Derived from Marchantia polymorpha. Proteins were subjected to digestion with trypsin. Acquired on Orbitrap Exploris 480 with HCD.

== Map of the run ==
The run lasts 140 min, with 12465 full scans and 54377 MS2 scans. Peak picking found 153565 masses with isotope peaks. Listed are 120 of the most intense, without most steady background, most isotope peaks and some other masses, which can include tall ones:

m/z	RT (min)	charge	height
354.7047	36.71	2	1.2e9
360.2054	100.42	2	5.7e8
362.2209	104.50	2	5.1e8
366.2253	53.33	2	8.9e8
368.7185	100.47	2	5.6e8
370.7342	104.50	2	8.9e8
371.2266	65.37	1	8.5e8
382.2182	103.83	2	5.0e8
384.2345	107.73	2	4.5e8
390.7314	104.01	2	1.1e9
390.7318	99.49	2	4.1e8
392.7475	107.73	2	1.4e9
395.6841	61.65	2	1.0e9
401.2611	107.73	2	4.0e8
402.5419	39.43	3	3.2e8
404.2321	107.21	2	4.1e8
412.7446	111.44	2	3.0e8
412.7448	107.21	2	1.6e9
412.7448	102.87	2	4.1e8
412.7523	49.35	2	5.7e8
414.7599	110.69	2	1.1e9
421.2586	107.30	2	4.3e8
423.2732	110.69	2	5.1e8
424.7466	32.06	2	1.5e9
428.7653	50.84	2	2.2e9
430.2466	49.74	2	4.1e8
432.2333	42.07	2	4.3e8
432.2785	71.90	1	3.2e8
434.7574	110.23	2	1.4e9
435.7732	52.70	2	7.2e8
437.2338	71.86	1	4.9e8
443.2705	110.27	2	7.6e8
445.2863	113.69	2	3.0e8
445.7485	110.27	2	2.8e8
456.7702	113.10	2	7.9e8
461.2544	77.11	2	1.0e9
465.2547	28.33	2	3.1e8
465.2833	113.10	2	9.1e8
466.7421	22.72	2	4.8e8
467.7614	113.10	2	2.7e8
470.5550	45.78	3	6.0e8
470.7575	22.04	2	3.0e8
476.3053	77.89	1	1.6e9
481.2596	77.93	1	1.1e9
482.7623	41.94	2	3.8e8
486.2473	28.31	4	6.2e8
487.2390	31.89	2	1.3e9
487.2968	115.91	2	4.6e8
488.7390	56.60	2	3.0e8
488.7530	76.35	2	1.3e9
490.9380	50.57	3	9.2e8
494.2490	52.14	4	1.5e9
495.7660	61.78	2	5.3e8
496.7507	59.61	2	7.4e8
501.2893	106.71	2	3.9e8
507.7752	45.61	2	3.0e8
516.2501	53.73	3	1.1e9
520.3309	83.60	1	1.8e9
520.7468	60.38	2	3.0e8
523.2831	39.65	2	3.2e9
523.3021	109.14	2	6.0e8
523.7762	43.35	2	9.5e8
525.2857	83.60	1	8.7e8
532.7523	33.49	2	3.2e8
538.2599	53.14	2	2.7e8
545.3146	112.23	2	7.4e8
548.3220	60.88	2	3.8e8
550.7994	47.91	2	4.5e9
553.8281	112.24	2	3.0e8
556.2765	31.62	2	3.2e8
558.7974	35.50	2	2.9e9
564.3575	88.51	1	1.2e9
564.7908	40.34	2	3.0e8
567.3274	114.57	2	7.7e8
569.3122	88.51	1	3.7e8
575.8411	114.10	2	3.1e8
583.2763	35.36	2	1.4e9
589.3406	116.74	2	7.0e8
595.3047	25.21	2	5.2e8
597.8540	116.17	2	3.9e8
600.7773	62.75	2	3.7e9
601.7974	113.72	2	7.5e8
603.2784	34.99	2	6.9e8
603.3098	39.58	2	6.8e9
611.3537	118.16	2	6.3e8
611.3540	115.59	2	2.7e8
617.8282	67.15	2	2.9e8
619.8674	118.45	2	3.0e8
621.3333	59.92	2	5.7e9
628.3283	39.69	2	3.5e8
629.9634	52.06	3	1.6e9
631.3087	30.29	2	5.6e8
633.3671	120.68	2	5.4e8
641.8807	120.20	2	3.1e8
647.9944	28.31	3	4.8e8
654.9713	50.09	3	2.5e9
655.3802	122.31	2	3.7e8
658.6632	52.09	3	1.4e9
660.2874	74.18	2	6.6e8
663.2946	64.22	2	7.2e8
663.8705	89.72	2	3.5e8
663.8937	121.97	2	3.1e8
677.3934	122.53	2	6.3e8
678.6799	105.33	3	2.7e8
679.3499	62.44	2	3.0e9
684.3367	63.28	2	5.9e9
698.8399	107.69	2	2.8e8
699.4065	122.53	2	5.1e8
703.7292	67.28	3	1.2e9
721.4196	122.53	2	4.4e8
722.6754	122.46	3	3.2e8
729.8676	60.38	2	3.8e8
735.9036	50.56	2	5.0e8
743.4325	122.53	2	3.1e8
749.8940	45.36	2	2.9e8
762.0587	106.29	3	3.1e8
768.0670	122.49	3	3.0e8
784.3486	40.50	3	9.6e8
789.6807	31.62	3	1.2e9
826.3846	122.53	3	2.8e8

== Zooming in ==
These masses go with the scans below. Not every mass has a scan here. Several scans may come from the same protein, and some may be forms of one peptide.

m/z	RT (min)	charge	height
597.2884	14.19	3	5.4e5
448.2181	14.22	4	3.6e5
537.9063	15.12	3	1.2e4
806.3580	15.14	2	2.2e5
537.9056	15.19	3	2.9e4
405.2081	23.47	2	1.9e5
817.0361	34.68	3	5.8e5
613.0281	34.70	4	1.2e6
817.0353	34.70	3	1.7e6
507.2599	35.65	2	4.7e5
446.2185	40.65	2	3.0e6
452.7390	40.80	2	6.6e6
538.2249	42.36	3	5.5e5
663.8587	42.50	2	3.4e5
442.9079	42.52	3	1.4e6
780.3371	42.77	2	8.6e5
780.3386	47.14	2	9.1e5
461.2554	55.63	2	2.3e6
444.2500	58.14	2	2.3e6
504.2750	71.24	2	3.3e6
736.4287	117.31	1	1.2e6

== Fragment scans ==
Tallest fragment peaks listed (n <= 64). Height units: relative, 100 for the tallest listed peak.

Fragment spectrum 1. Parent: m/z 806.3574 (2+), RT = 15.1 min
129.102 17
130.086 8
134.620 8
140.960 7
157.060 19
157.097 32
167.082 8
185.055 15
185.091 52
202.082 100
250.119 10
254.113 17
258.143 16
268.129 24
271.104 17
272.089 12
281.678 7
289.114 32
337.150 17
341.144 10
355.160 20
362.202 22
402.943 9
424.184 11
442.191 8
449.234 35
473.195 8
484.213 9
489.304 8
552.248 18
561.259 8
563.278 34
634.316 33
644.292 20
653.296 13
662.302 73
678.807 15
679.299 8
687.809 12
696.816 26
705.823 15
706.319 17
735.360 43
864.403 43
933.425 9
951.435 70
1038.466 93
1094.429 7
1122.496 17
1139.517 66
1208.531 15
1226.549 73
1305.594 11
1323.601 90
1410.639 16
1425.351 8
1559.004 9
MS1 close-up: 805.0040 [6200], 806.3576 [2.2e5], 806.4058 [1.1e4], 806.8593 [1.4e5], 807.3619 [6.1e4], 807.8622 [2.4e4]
Assigned peaks: y3 +SQK at 362.202; y4 +S at 449.234; y5 +N at 563.278; y6 +A at 634.316; y7 +T at 735.360; y8 +E at 864.403; y9 +S at 951.435; y10 +S at 1038.466; y11 +T at 1139.517; y12 +S at 1226.549; y13 +P at 1323.601; y13++ at 662.302; y14 +S at 1410.639; y14++ at 705.823; b2 +SN at 202.082; b3 +S at 289.114; b5 +PS at 473.195; y1-H2O at 129.102; y1-NH3 at 130.086; y2-NH3 at 258.143; y9-H2O at 933.425; y11-NH3 at 1122.496; y11-H2O++ at 561.259; y12-H2O at 1208.531; y13-H2O at 1305.594; y13-H2O++ at 653.296; y14-H2O++ at 696.816; b2-NH3 at 185.055; b3-H2O at 271.104; b3-NH3 at 272.089; internal-SP-CO at 157.097; internal-SP-H2O at 167.082; internal-SP at 185.091; y14++ iso1 at 706.319
Possible identities:
- SNSPSTSSETANSSQK (99%)

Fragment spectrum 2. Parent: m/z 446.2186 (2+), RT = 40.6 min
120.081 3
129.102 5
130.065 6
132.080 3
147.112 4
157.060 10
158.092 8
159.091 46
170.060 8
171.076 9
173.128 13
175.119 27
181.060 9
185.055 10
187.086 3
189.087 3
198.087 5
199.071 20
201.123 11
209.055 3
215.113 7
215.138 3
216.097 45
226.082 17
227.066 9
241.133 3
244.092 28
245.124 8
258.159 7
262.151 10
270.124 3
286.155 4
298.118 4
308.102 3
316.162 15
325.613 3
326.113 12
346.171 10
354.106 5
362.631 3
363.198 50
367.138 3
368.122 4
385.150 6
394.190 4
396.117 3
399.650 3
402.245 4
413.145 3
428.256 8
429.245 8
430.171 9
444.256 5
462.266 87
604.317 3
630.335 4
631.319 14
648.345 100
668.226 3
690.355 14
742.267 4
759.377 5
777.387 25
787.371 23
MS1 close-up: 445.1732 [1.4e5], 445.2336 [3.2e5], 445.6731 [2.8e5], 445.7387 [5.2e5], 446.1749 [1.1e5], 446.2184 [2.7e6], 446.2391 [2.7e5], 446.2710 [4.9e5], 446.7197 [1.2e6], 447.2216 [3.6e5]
Assigned peaks: y1 +R at 175.119; y2 +S at 262.151; y3 +T at 363.198; y4 +V at 462.266; y5 +W at 648.345; y6 +E at 777.387; b2 +NE at 244.092; b3 +W at 430.171; y1-NH3 at 158.092; y2-NH3 at 245.124; y3-NH3 at 346.171; y4-H2O at 444.256; y5-H2O at 630.335; y5-NH3 at 631.319; y5-NH3++ at 316.162; y6-H2O at 759.377; b2-H2O at 226.082; b2-NH3 at 227.066; b3-NH3 at 413.145; a2 at 216.097; internal-TS-H2O at 171.076; internal-VT-CO at 173.128; internal-TS at 189.087; internal-VT at 201.123; internal-WV-CO at 258.159; internal-WV at 286.155; imm(W) at 159.091
Possible identities:
- NEWVTSR (99%)

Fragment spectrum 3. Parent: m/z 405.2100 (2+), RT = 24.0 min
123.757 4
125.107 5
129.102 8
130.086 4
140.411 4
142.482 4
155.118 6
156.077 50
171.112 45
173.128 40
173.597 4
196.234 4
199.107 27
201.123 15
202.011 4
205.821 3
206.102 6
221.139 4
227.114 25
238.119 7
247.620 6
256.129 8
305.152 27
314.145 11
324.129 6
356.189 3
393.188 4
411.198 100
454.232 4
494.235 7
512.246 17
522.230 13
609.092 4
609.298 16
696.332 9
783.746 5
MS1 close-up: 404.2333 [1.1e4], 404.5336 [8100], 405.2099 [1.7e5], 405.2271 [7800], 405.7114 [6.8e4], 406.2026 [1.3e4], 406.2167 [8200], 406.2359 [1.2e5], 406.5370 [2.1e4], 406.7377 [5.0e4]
Assigned peaks: y1 +H at 156.077; y2 +A at 227.114; y3 +S at 314.145; y4 +P at 411.198; y4++ at 206.102; y5 +T at 512.246; y6 +P at 609.298; y6++ at 305.152; y7 +S at 696.332; b2 +LS at 201.123; y4-H2O at 393.188; y5-H2O at 494.235; y5-H2O++ at 247.620; a2 at 173.128; internal-PT-CO at 171.112; internal-PT at 199.107; internal-PSA-H2O at 238.119; internal-PSA at 256.129; internal-PTPSA at 454.232
Possible identities:
- LSPTPSAH (99%)

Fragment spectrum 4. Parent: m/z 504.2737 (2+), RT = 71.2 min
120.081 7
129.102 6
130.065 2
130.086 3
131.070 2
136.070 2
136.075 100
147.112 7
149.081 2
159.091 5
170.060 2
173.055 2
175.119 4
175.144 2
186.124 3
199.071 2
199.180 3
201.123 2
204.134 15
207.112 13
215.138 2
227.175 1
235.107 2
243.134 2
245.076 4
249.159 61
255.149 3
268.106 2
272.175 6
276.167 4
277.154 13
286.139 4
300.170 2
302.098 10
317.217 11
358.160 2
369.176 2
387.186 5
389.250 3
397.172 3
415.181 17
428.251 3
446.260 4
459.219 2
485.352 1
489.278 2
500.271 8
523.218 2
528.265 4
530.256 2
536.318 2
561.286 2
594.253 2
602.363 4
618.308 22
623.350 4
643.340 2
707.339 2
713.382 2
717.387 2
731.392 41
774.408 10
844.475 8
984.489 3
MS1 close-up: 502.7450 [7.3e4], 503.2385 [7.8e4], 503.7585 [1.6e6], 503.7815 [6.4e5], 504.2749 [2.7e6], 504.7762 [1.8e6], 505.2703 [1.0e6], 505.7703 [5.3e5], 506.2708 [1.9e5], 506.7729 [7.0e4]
Assigned peaks: y1 +K at 147.112; y2 +G at 204.134; y3 +I at 317.217; y4 +E at 446.260; y5 +D at 561.286; y6 +G at 618.308; y7 +L at 731.392; y8 +L at 844.475; b2 +YL at 277.154; y1-H2O at 129.102; y1-NH3 at 130.086; y2-H2O at 186.124; y4-H2O at 428.251; y7-H2O at 713.382; a2 at 249.159; internal-GD at 173.055; internal-LL-CO at 199.180; internal-EI-CO at 215.138; internal-LL at 227.175; internal-EI at 243.134; internal-DE at 245.076; internal-LGD at 286.139; internal-GDE at 302.098; internal-DEI at 358.160; internal-LGDE at 415.181; imm(Y) at 136.075
Possible identities:
- YLLGDEIGK (99%)

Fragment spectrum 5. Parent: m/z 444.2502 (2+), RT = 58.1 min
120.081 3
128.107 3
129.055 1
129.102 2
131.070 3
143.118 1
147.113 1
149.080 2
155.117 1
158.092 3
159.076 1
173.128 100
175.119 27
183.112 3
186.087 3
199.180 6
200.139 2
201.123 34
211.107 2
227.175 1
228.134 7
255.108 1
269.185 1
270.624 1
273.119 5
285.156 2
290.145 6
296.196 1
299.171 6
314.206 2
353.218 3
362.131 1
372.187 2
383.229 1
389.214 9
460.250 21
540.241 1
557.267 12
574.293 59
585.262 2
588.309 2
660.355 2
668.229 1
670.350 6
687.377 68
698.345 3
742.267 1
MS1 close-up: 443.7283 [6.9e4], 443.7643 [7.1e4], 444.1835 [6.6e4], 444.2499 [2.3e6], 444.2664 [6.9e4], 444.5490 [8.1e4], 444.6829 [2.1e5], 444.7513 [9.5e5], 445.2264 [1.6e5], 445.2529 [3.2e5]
Assigned peaks: y1 +R at 175.119; y2 +D at 290.145; y3 +V at 389.214; y4 +A at 460.250; y5 +N at 574.293; y6 +L at 687.377; b2 +SL at 201.123; b3 +L at 314.206; y1-NH3 at 158.092; y2-NH3 at 273.119; y3-NH3 at 372.187; y5-NH3 at 557.267; y6-NH3 at 670.350; b2-H2O at 183.112; b3-H2O at 296.196; a2 at 173.128; internal-NA at 186.087; internal-LL-CO at 199.180; internal-LN-CO at 200.139; internal-LL at 227.175; internal-LN at 228.134; internal-NAV at 285.156; internal-LNA at 299.171
Possible identities:
- SLLNAVDR (99%)

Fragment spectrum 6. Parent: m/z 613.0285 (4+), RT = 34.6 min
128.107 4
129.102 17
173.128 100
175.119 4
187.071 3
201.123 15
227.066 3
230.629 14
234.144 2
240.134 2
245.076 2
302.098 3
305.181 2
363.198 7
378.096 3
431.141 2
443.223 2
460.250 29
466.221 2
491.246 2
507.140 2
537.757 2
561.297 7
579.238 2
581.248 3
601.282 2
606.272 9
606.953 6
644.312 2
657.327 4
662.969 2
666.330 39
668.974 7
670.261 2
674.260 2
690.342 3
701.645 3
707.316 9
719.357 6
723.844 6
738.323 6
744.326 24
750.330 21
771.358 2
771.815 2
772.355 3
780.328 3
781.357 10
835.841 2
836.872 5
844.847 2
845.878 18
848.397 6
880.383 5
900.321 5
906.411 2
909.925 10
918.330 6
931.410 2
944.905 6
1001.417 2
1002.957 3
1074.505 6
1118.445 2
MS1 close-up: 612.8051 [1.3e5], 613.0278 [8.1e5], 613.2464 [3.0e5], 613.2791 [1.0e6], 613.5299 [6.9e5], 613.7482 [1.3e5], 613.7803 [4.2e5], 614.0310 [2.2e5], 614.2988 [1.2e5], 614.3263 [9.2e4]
Assigned peaks: y1 +R at 175.119; y3 +ST at 363.198; y4 +P at 460.250; y4++ at 230.629; y5 +T at 561.297; y6 +E at 690.342; y8 +SE at 906.411; y10 +PA at 1074.505; y10++ at 537.757; y12++ +TR at 666.330; y13++ +D at 723.844; y14++ +D at 781.357; y15++ +E at 845.878; y16++ +K at 909.925; y16+++ at 606.953; y18++ +GE at 1002.957; y18+++ at 668.974; y19+++ +D at 707.316; y20+++ +E at 750.330; b2 +SI at 201.123; b10 at 1118.445; b16++ at 880.383; b17++ +E at 944.905; y4-NH3 at 443.223; y12-H2O++ at 657.327; y15-H2O++ at 836.872; a2 at 173.128; internal-GE at 187.071; internal-ED-H2O at 227.066; internal-ED at 245.076; internal-EDG at 302.098; internal-EDGE at 431.141
Possible identities:
- SIEDGEKEDDTRPASEETPSTR (99%)
Likely co-fragmented peptide: DDM(+15.99)EIDADASK, 2+, precursor 613.25. Ions: y2 at 234.144; y3 at 305.181; b3 at 378.096; y5 at 491.246; b4 at 507.140; y6 at 606.272; y7 at 719.357; y8 at 848.397

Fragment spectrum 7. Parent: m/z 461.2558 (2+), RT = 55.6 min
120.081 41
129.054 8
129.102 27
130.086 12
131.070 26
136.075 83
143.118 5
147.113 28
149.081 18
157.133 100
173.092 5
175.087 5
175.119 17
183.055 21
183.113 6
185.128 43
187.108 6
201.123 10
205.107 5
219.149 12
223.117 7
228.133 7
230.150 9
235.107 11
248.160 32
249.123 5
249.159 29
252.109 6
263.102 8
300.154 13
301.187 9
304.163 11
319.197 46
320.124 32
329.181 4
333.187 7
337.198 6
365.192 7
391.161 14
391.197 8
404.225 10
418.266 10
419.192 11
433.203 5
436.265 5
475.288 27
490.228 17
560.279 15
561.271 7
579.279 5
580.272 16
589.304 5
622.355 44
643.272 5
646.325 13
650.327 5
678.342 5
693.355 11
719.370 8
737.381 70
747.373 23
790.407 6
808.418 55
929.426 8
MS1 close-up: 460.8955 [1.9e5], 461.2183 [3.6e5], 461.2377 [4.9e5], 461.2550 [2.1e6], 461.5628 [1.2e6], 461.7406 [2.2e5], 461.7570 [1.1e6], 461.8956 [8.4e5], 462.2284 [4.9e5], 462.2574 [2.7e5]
Assigned peaks: y1 +K at 147.113; y2 +T at 248.160; y3 +A at 319.197; y4 +V at 418.266; y5 +G at 475.288; y6 +F at 622.355; y7 +D at 737.381; y8 +A at 808.418; b2 +LA at 185.128; b3 +D at 300.154; y1-H2O at 129.102; y1-NH3 at 130.086; y2-H2O at 230.150; y3-H2O at 301.187; y4-NH3++ at 201.123; y7-H2O at 719.370; y8-H2O at 790.407; a2 at 157.133; internal-AT at 173.092; internal-GVA at 228.133; internal-DF-CO at 235.107; internal-DF at 263.102; internal-FGV at 304.163; internal-DFG at 320.124; internal-GVAT at 329.181; internal-ADFG at 391.161; internal-DFGV at 419.192; imm(F) at 120.081
Possible identities:
- LADFGVATK (99%)

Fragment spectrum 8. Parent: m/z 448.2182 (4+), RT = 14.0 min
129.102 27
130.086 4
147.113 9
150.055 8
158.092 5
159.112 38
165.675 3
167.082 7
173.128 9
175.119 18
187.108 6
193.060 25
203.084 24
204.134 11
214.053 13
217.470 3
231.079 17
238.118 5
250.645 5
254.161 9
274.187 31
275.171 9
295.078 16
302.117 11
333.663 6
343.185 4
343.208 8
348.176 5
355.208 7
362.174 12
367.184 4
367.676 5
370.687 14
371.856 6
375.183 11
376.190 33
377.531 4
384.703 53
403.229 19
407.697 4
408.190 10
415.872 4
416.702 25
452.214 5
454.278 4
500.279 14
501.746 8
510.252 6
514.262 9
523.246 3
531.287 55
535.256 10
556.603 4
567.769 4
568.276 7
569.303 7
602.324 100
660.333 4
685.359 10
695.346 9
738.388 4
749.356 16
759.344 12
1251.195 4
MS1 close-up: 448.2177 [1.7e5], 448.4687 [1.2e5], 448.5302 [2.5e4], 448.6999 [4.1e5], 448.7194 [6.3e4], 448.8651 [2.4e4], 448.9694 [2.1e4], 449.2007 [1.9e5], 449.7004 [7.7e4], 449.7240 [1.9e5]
Assigned peaks: y1 +K at 147.113; y2 +G at 204.134; y3 +A at 275.171; y4 +Q at 403.229; y5 +P at 500.279; y5++ at 250.645; y7 +HT at 738.388; y10++ +GSH at 510.252; y11++ +N(+0.98) at 567.769; y15+++ at 535.256; y16+++ +V at 568.276; b2 +SV at 187.108; b3 +R at 343.208; b5 +PE at 569.303; y1-H2O at 129.102; y1-NH3 at 130.086; y10-NH3++ at 501.746; a2 at 159.112
Possible identities:
- SVRPESN(+0.98)GSHHTPQAGK (98%)

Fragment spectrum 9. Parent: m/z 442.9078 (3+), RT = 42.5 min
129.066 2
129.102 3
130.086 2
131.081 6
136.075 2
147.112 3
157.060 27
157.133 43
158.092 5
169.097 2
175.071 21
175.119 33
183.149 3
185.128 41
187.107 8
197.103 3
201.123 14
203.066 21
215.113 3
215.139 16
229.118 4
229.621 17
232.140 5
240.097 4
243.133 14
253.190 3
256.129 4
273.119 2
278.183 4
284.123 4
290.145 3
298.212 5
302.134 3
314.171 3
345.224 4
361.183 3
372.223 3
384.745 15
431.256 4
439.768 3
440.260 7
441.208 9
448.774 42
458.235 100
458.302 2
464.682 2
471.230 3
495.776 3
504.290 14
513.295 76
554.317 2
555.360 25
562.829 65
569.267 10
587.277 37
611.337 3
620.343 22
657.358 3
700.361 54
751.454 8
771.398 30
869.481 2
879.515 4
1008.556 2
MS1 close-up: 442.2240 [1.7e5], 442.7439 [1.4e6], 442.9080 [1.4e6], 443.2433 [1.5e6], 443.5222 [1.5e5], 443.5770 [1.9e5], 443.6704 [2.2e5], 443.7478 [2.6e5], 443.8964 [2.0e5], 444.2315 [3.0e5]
Assigned peaks: y1 +R at 175.119; y2 +G at 232.140; y3 +L at 345.224; y5 +PL at 555.360; y5++ at 278.183; y7++ +GR at 384.745; y8++ +Q at 448.774; y9++ +E at 513.295; y10++ +V at 562.829; y11++ +D at 620.343; b2 +SD at 203.066; b3 +V at 302.134; y1-NH3 at 158.092; y2-NH3 at 215.113; y7-NH3 at 751.454; y8-NH3 at 879.515; y8-NH3++ at 440.260; y9-NH3 at 1008.556; y9-H2O++ at 504.290; y10-NH3++ at 554.317; y11-H2O++ at 611.337; b3-H2O at 284.123; a2 at 175.071; internal-VE-CO at 201.123; internal-VE at 229.118; internal-EQGR at 471.230
Possible identities:
- SDVEQGRPLLGR (99%)

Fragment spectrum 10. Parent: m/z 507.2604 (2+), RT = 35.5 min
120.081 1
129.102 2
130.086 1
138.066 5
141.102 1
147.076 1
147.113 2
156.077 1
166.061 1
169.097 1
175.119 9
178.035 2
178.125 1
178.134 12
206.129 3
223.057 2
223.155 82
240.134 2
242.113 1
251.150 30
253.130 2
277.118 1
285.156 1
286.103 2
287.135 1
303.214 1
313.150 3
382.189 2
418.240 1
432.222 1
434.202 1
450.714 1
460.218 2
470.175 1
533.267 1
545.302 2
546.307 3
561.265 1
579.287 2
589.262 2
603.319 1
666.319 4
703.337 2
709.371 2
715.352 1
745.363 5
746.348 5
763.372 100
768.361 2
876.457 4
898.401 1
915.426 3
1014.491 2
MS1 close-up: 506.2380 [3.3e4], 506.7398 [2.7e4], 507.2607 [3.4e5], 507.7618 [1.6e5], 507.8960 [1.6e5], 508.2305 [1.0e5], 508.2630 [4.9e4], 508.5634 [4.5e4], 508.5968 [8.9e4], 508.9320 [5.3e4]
Assigned peaks: y1 +R at 175.119; y5 at 579.287; y6 +S at 666.319; y7 +P at 763.372; y7++ at 382.189; y8 +I at 876.457; b2 +HI at 251.150; y2-NH3 at 287.135; y3-NH3 at 434.202; y7-H2O at 745.363; y7-NH3 at 746.348; a2 at 223.155; internal-PSG at 242.113; internal-FE at 277.118; internal-PSGA at 313.150; internal-PSGAF at 460.218; internal-PSGAFE at 589.262; imm(F) at 120.081
Possible identities:
- HIPSGAFER (99%)

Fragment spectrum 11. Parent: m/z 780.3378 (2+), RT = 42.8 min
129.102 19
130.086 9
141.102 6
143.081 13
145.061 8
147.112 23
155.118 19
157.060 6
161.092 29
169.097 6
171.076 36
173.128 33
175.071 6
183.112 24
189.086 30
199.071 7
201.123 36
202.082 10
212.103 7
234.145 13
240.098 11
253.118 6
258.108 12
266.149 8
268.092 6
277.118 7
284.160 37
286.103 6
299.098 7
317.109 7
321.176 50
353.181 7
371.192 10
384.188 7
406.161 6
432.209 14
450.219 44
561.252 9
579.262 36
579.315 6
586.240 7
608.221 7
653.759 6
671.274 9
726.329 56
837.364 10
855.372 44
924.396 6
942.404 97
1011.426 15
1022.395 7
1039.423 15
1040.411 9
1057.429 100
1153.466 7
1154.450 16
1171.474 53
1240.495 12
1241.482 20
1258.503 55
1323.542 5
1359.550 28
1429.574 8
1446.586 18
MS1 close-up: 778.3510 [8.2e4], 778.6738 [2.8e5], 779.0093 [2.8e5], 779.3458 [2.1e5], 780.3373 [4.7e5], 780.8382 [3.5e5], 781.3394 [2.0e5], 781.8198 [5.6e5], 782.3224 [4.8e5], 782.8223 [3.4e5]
Assigned peaks: y1 +K at 147.112; y2 +S at 234.145; y3 +S at 321.176; y4 +E at 450.219; y5 +E at 579.262; y6 +F at 726.329; y7 +E at 855.372; y8 +S at 942.404; y9 +N(+0.98) at 1057.429; y10 +N at 1171.474; y10++ at 586.240; y11 +S at 1258.503; y12 +T at 1359.550; y13 +S at 1446.586; b2 +LS at 201.123; y1-H2O at 129.102; y1-NH3 at 130.086; y4-H2O at 432.209; y5-H2O at 561.252; y7-H2O at 837.364; y8-H2O at 924.396; y9-H2O at 1039.423; y9-NH3 at 1040.411; y10-H2O at 1153.466; y10-NH3 at 1154.450; y11-H2O at 1240.495; y11-NH3 at 1241.482; y12-H2O++ at 671.274; b2-H2O at 183.112; b3-H2O at 284.160; b4-H2O at 371.192; a2 at 173.128; internal-SS-H2O at 157.060; internal-ST-CO at 161.092; internal-ST-H2O at 171.076; internal-SS at 175.071; internal-ST at 189.086; internal-SN at 202.082; internal-EF at 277.118; internal-SNN(+0.98)-H2O at 299.098; internal-SNN(+0.98) at 317.109; internal-EFE at 406.161
Possible identities:
- LSTSNN(+0.98)SEFEESSK (98%)

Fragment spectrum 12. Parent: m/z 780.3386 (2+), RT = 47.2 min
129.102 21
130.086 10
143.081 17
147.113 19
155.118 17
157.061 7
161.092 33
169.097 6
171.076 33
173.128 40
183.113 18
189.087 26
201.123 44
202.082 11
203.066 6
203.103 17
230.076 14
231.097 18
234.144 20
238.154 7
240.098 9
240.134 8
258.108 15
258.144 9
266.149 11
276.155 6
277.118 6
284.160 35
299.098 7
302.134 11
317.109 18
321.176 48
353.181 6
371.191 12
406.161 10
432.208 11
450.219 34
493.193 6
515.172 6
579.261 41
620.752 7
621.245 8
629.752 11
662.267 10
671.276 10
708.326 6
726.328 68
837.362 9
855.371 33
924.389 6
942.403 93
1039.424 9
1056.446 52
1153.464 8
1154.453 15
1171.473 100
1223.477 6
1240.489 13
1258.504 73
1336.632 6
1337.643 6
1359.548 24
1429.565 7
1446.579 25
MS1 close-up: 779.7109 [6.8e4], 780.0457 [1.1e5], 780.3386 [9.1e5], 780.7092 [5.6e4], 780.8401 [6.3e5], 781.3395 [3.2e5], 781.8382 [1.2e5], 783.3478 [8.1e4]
Same precursor as scan 11, but 4 min later. A modification may sit on another residue here, which would move the fragments between the two sites. Shared peaks include scan 11's y5, y6, y7, y8, y10, y11, y12 and y13.
Assigned peaks: y1 +K at 147.113; y2 +S at 234.144; y3 +S at 321.176; y4 +E at 450.219; y5 +E at 579.261; y6 +F at 726.328; y7 +E at 855.371; y8 +S at 942.403; y9 +N at 1056.446; y10 +N(+0.98) at 1171.473; y11 +S at 1258.504; y11++ at 629.752; y12 +T at 1359.548; y13 +S at 1446.579; b2 +LS at 201.123; y1-H2O at 129.102; y1-NH3 at 130.086; y4-H2O at 432.208; y7-H2O at 837.362; y8-H2O at 924.389; y9-NH3 at 1039.424; y10-H2O at 1153.464; y10-NH3 at 1154.453; y11-H2O at 1240.489; y11-H2O++ at 620.752; y11-NH3++ at 621.245; y12-H2O++ at 671.276; y13-NH3 at 1429.565; b2-H2O at 183.113; b3-H2O at 284.160; b4-H2O at 371.191; a2 at 173.128; internal-ST-CO at 161.092; internal-ST-H2O at 171.076; internal-ST at 189.087; internal-NS at 202.082; internal-SN(+0.98) at 203.066; internal-N(+0.98)N at 230.076; internal-EF at 277.118; internal-SN(+0.98)N-H2O at 299.098; internal-SN(+0.98)N at 317.109; internal-EFE at 406.161; internal-SEFE at 493.193
Possible identities:
- LSTSN(+0.98)NSEFEESSK (98%)

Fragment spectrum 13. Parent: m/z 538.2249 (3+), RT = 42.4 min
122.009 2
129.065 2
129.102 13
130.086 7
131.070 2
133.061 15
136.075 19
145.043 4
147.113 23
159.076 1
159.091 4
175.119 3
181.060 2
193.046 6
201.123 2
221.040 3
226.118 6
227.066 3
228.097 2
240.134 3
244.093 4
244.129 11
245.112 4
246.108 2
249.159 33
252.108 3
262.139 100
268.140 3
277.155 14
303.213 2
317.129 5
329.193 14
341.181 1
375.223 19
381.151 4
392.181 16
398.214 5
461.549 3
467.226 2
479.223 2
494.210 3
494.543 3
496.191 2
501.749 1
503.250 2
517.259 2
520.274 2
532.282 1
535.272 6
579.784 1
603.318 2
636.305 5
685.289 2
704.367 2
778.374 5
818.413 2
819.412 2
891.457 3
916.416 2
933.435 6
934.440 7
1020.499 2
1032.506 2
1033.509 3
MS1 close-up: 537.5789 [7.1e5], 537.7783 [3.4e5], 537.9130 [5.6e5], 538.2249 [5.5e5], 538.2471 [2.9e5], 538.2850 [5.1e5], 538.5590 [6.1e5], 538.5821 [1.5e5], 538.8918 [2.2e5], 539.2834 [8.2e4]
Assigned peaks: y1 +R at 175.119; y3 +PG at 329.193; y4 +S(+79.97) at 496.191; y5++ +H at 317.129; y12++ at 685.289; b2 +DQ at 244.093; y4-H3PO4 at 398.214; y5-H3PO4 at 535.272; y5-H3PO4++ at 268.140; y7-H3PO4 at 778.374; y8-H3PO4 at 891.457; y9-H3PO4 at 1020.499; y12-H3PO4++ at 636.305; b2-NH3 at 227.066; imm(W) at 159.091
Possible identities:
- DQGGHEIGWHS(+79.97)PGR (99%)

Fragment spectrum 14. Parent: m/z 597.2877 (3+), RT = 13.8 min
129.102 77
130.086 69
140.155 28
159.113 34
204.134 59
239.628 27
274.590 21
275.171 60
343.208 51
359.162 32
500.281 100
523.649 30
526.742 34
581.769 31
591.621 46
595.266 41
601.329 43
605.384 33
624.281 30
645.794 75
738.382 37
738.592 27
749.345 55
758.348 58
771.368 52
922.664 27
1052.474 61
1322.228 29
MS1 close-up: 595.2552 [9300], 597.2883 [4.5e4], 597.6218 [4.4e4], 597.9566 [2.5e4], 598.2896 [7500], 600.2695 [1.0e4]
Same neutral mass as scan 8, at another charge and at about the same time. Recurring here: scan 8's b3, y2, y3, y5 and y7.
Assigned peaks: y2 +GK at 204.134; y3 +A at 275.171; y5 +PQ at 500.281; y6 +T at 601.329; y7 +H at 738.382; b3 +SVR at 343.208; b7 at 771.368; b10 +GSH at 1052.474; b10++ at 526.742; b11++ +H at 595.266; b12++ +T at 645.794; b14++ +PQ at 758.348; y1-H2O at 129.102; y1-NH3 at 130.086; b14-H2O++ at 749.345; a2 at 159.113
Possible identities:
- SVRPESN(+0.98)GSHHTPQAGK (85%)

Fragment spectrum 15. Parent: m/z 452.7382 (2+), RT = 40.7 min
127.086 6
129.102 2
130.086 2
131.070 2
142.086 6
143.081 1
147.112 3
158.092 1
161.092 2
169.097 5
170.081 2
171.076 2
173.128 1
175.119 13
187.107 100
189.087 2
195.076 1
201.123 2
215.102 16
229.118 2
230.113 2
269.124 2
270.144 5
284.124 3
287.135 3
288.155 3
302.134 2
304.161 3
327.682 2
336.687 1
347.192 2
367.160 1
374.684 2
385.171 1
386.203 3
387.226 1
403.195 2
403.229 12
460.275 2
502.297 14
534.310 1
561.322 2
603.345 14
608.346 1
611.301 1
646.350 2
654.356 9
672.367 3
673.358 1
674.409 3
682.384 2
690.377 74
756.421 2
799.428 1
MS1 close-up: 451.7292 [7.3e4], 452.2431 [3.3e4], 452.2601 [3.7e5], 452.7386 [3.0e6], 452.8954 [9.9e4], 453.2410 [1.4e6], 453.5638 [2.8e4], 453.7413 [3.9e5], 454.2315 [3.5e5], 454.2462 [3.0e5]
Assigned peaks: y1 +R at 175.119; y2 +E at 304.161; y3 +V at 403.229; y4 +V at 502.297; y5 +T at 603.345; y6 +S at 690.377; b2 +DV at 215.102; b3 +S at 302.134; y1-NH3 at 158.092; y2-NH3 at 287.135; y3-NH3 at 386.203; y6-H2O at 672.367; y6-H2O++ at 336.687; b3-H2O at 284.124; b4-H2O at 385.171; a2 at 187.107; internal-ST-CO at 161.092; internal-ST-H2O at 171.076; internal-TV-CO at 173.128; internal-ST at 189.087; internal-TV at 201.123; internal-VE at 229.118; internal-VST-H2O at 270.144; internal-VST at 288.155; internal-VSTV at 387.226
Possible identities:
- DVSTVVER (99%)

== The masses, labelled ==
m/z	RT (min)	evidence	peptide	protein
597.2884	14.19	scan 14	SVRPESN(+0.98)GSHHTPQAGK	non-specific serine/threonine protein kinase (A0AAF6B215)
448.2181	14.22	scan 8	SVRPESN(+0.98)GSHHTPQAGK	non-specific serine/threonine protein kinase (A0AAF6B215)
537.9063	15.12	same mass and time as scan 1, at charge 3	SNSPSTSSETANSSQK	non-specific serine/threonine protein kinase (A0AAF6B215)
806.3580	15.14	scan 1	SNSPSTSSETANSSQK	non-specific serine/threonine protein kinase (A0AAF6B215)
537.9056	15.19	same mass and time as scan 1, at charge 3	SNSPSTSSETANSSQK	non-specific serine/threonine protein kinase (A0AAF6B215)
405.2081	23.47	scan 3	LSPTPSAH	non-specific serine/threonine protein kinase (A0AAF6B215)
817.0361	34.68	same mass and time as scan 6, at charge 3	SIEDGEKEDDTRPASEETPSTR	non-specific serine/threonine protein kinase (A0AAF6B215)
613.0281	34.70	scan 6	SIEDGEKEDDTRPASEETPSTR	non-specific serine/threonine protein kinase (A0AAF6B215)
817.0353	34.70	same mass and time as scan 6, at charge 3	SIEDGEKEDDTRPASEETPSTR	non-specific serine/threonine protein kinase (A0AAF6B215)
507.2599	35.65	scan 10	HIPSGAFER	non-specific serine/threonine protein kinase (A0AAF6B215)
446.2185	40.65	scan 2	NEWVTSR	non-specific serine/threonine protein kinase (A0AAF6B215)
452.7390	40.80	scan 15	DVSTVVER	non-specific serine/threonine protein kinase (A0AAF6B215)
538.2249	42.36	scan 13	DQGGHEIGWHS(+79.97)PGR	non-specific serine/threonine protein kinase (A0AAF6B215)
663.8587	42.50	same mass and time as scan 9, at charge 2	SDVEQGRPLLGR	non-specific serine/threonine protein kinase (A0AAF6B215)
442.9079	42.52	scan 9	SDVEQGRPLLGR	non-specific serine/threonine protein kinase (A0AAF6B215)
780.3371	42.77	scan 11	LSTSNN(+0.98)SEFEESSK	non-specific serine/threonine protein kinase (A0AAF6B215)
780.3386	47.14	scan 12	LSTSN(+0.98)NSEFEESSK	non-specific serine/threonine protein kinase (A0AAF6B215)
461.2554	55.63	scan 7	LADFGVATK	non-specific serine/threonine protein kinase (A0AAF6B215)
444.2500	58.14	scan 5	SLLNAVDR	non-specific serine/threonine protein kinase (A0AAF6B215)
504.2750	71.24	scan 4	YLLGDEIGK	non-specific serine/threonine protein kinase (A0AAF6B215)
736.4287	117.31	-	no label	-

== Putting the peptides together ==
- Scans 1, 2, 3, 4, 5, 6, 7, 8, 9, 10, 11, 12, 13, 14 and 15: 13 peptides of non-specific serine/threonine protein kinase (Mp_3g17970, A0AAF6B215). These scans cover residues 20-28, 160-168, 298-327, 340-355, 388-409, 451-457, 493-509, 943-956, 976-987, 1037-1045 and 1108-1115 of its 1503 residues.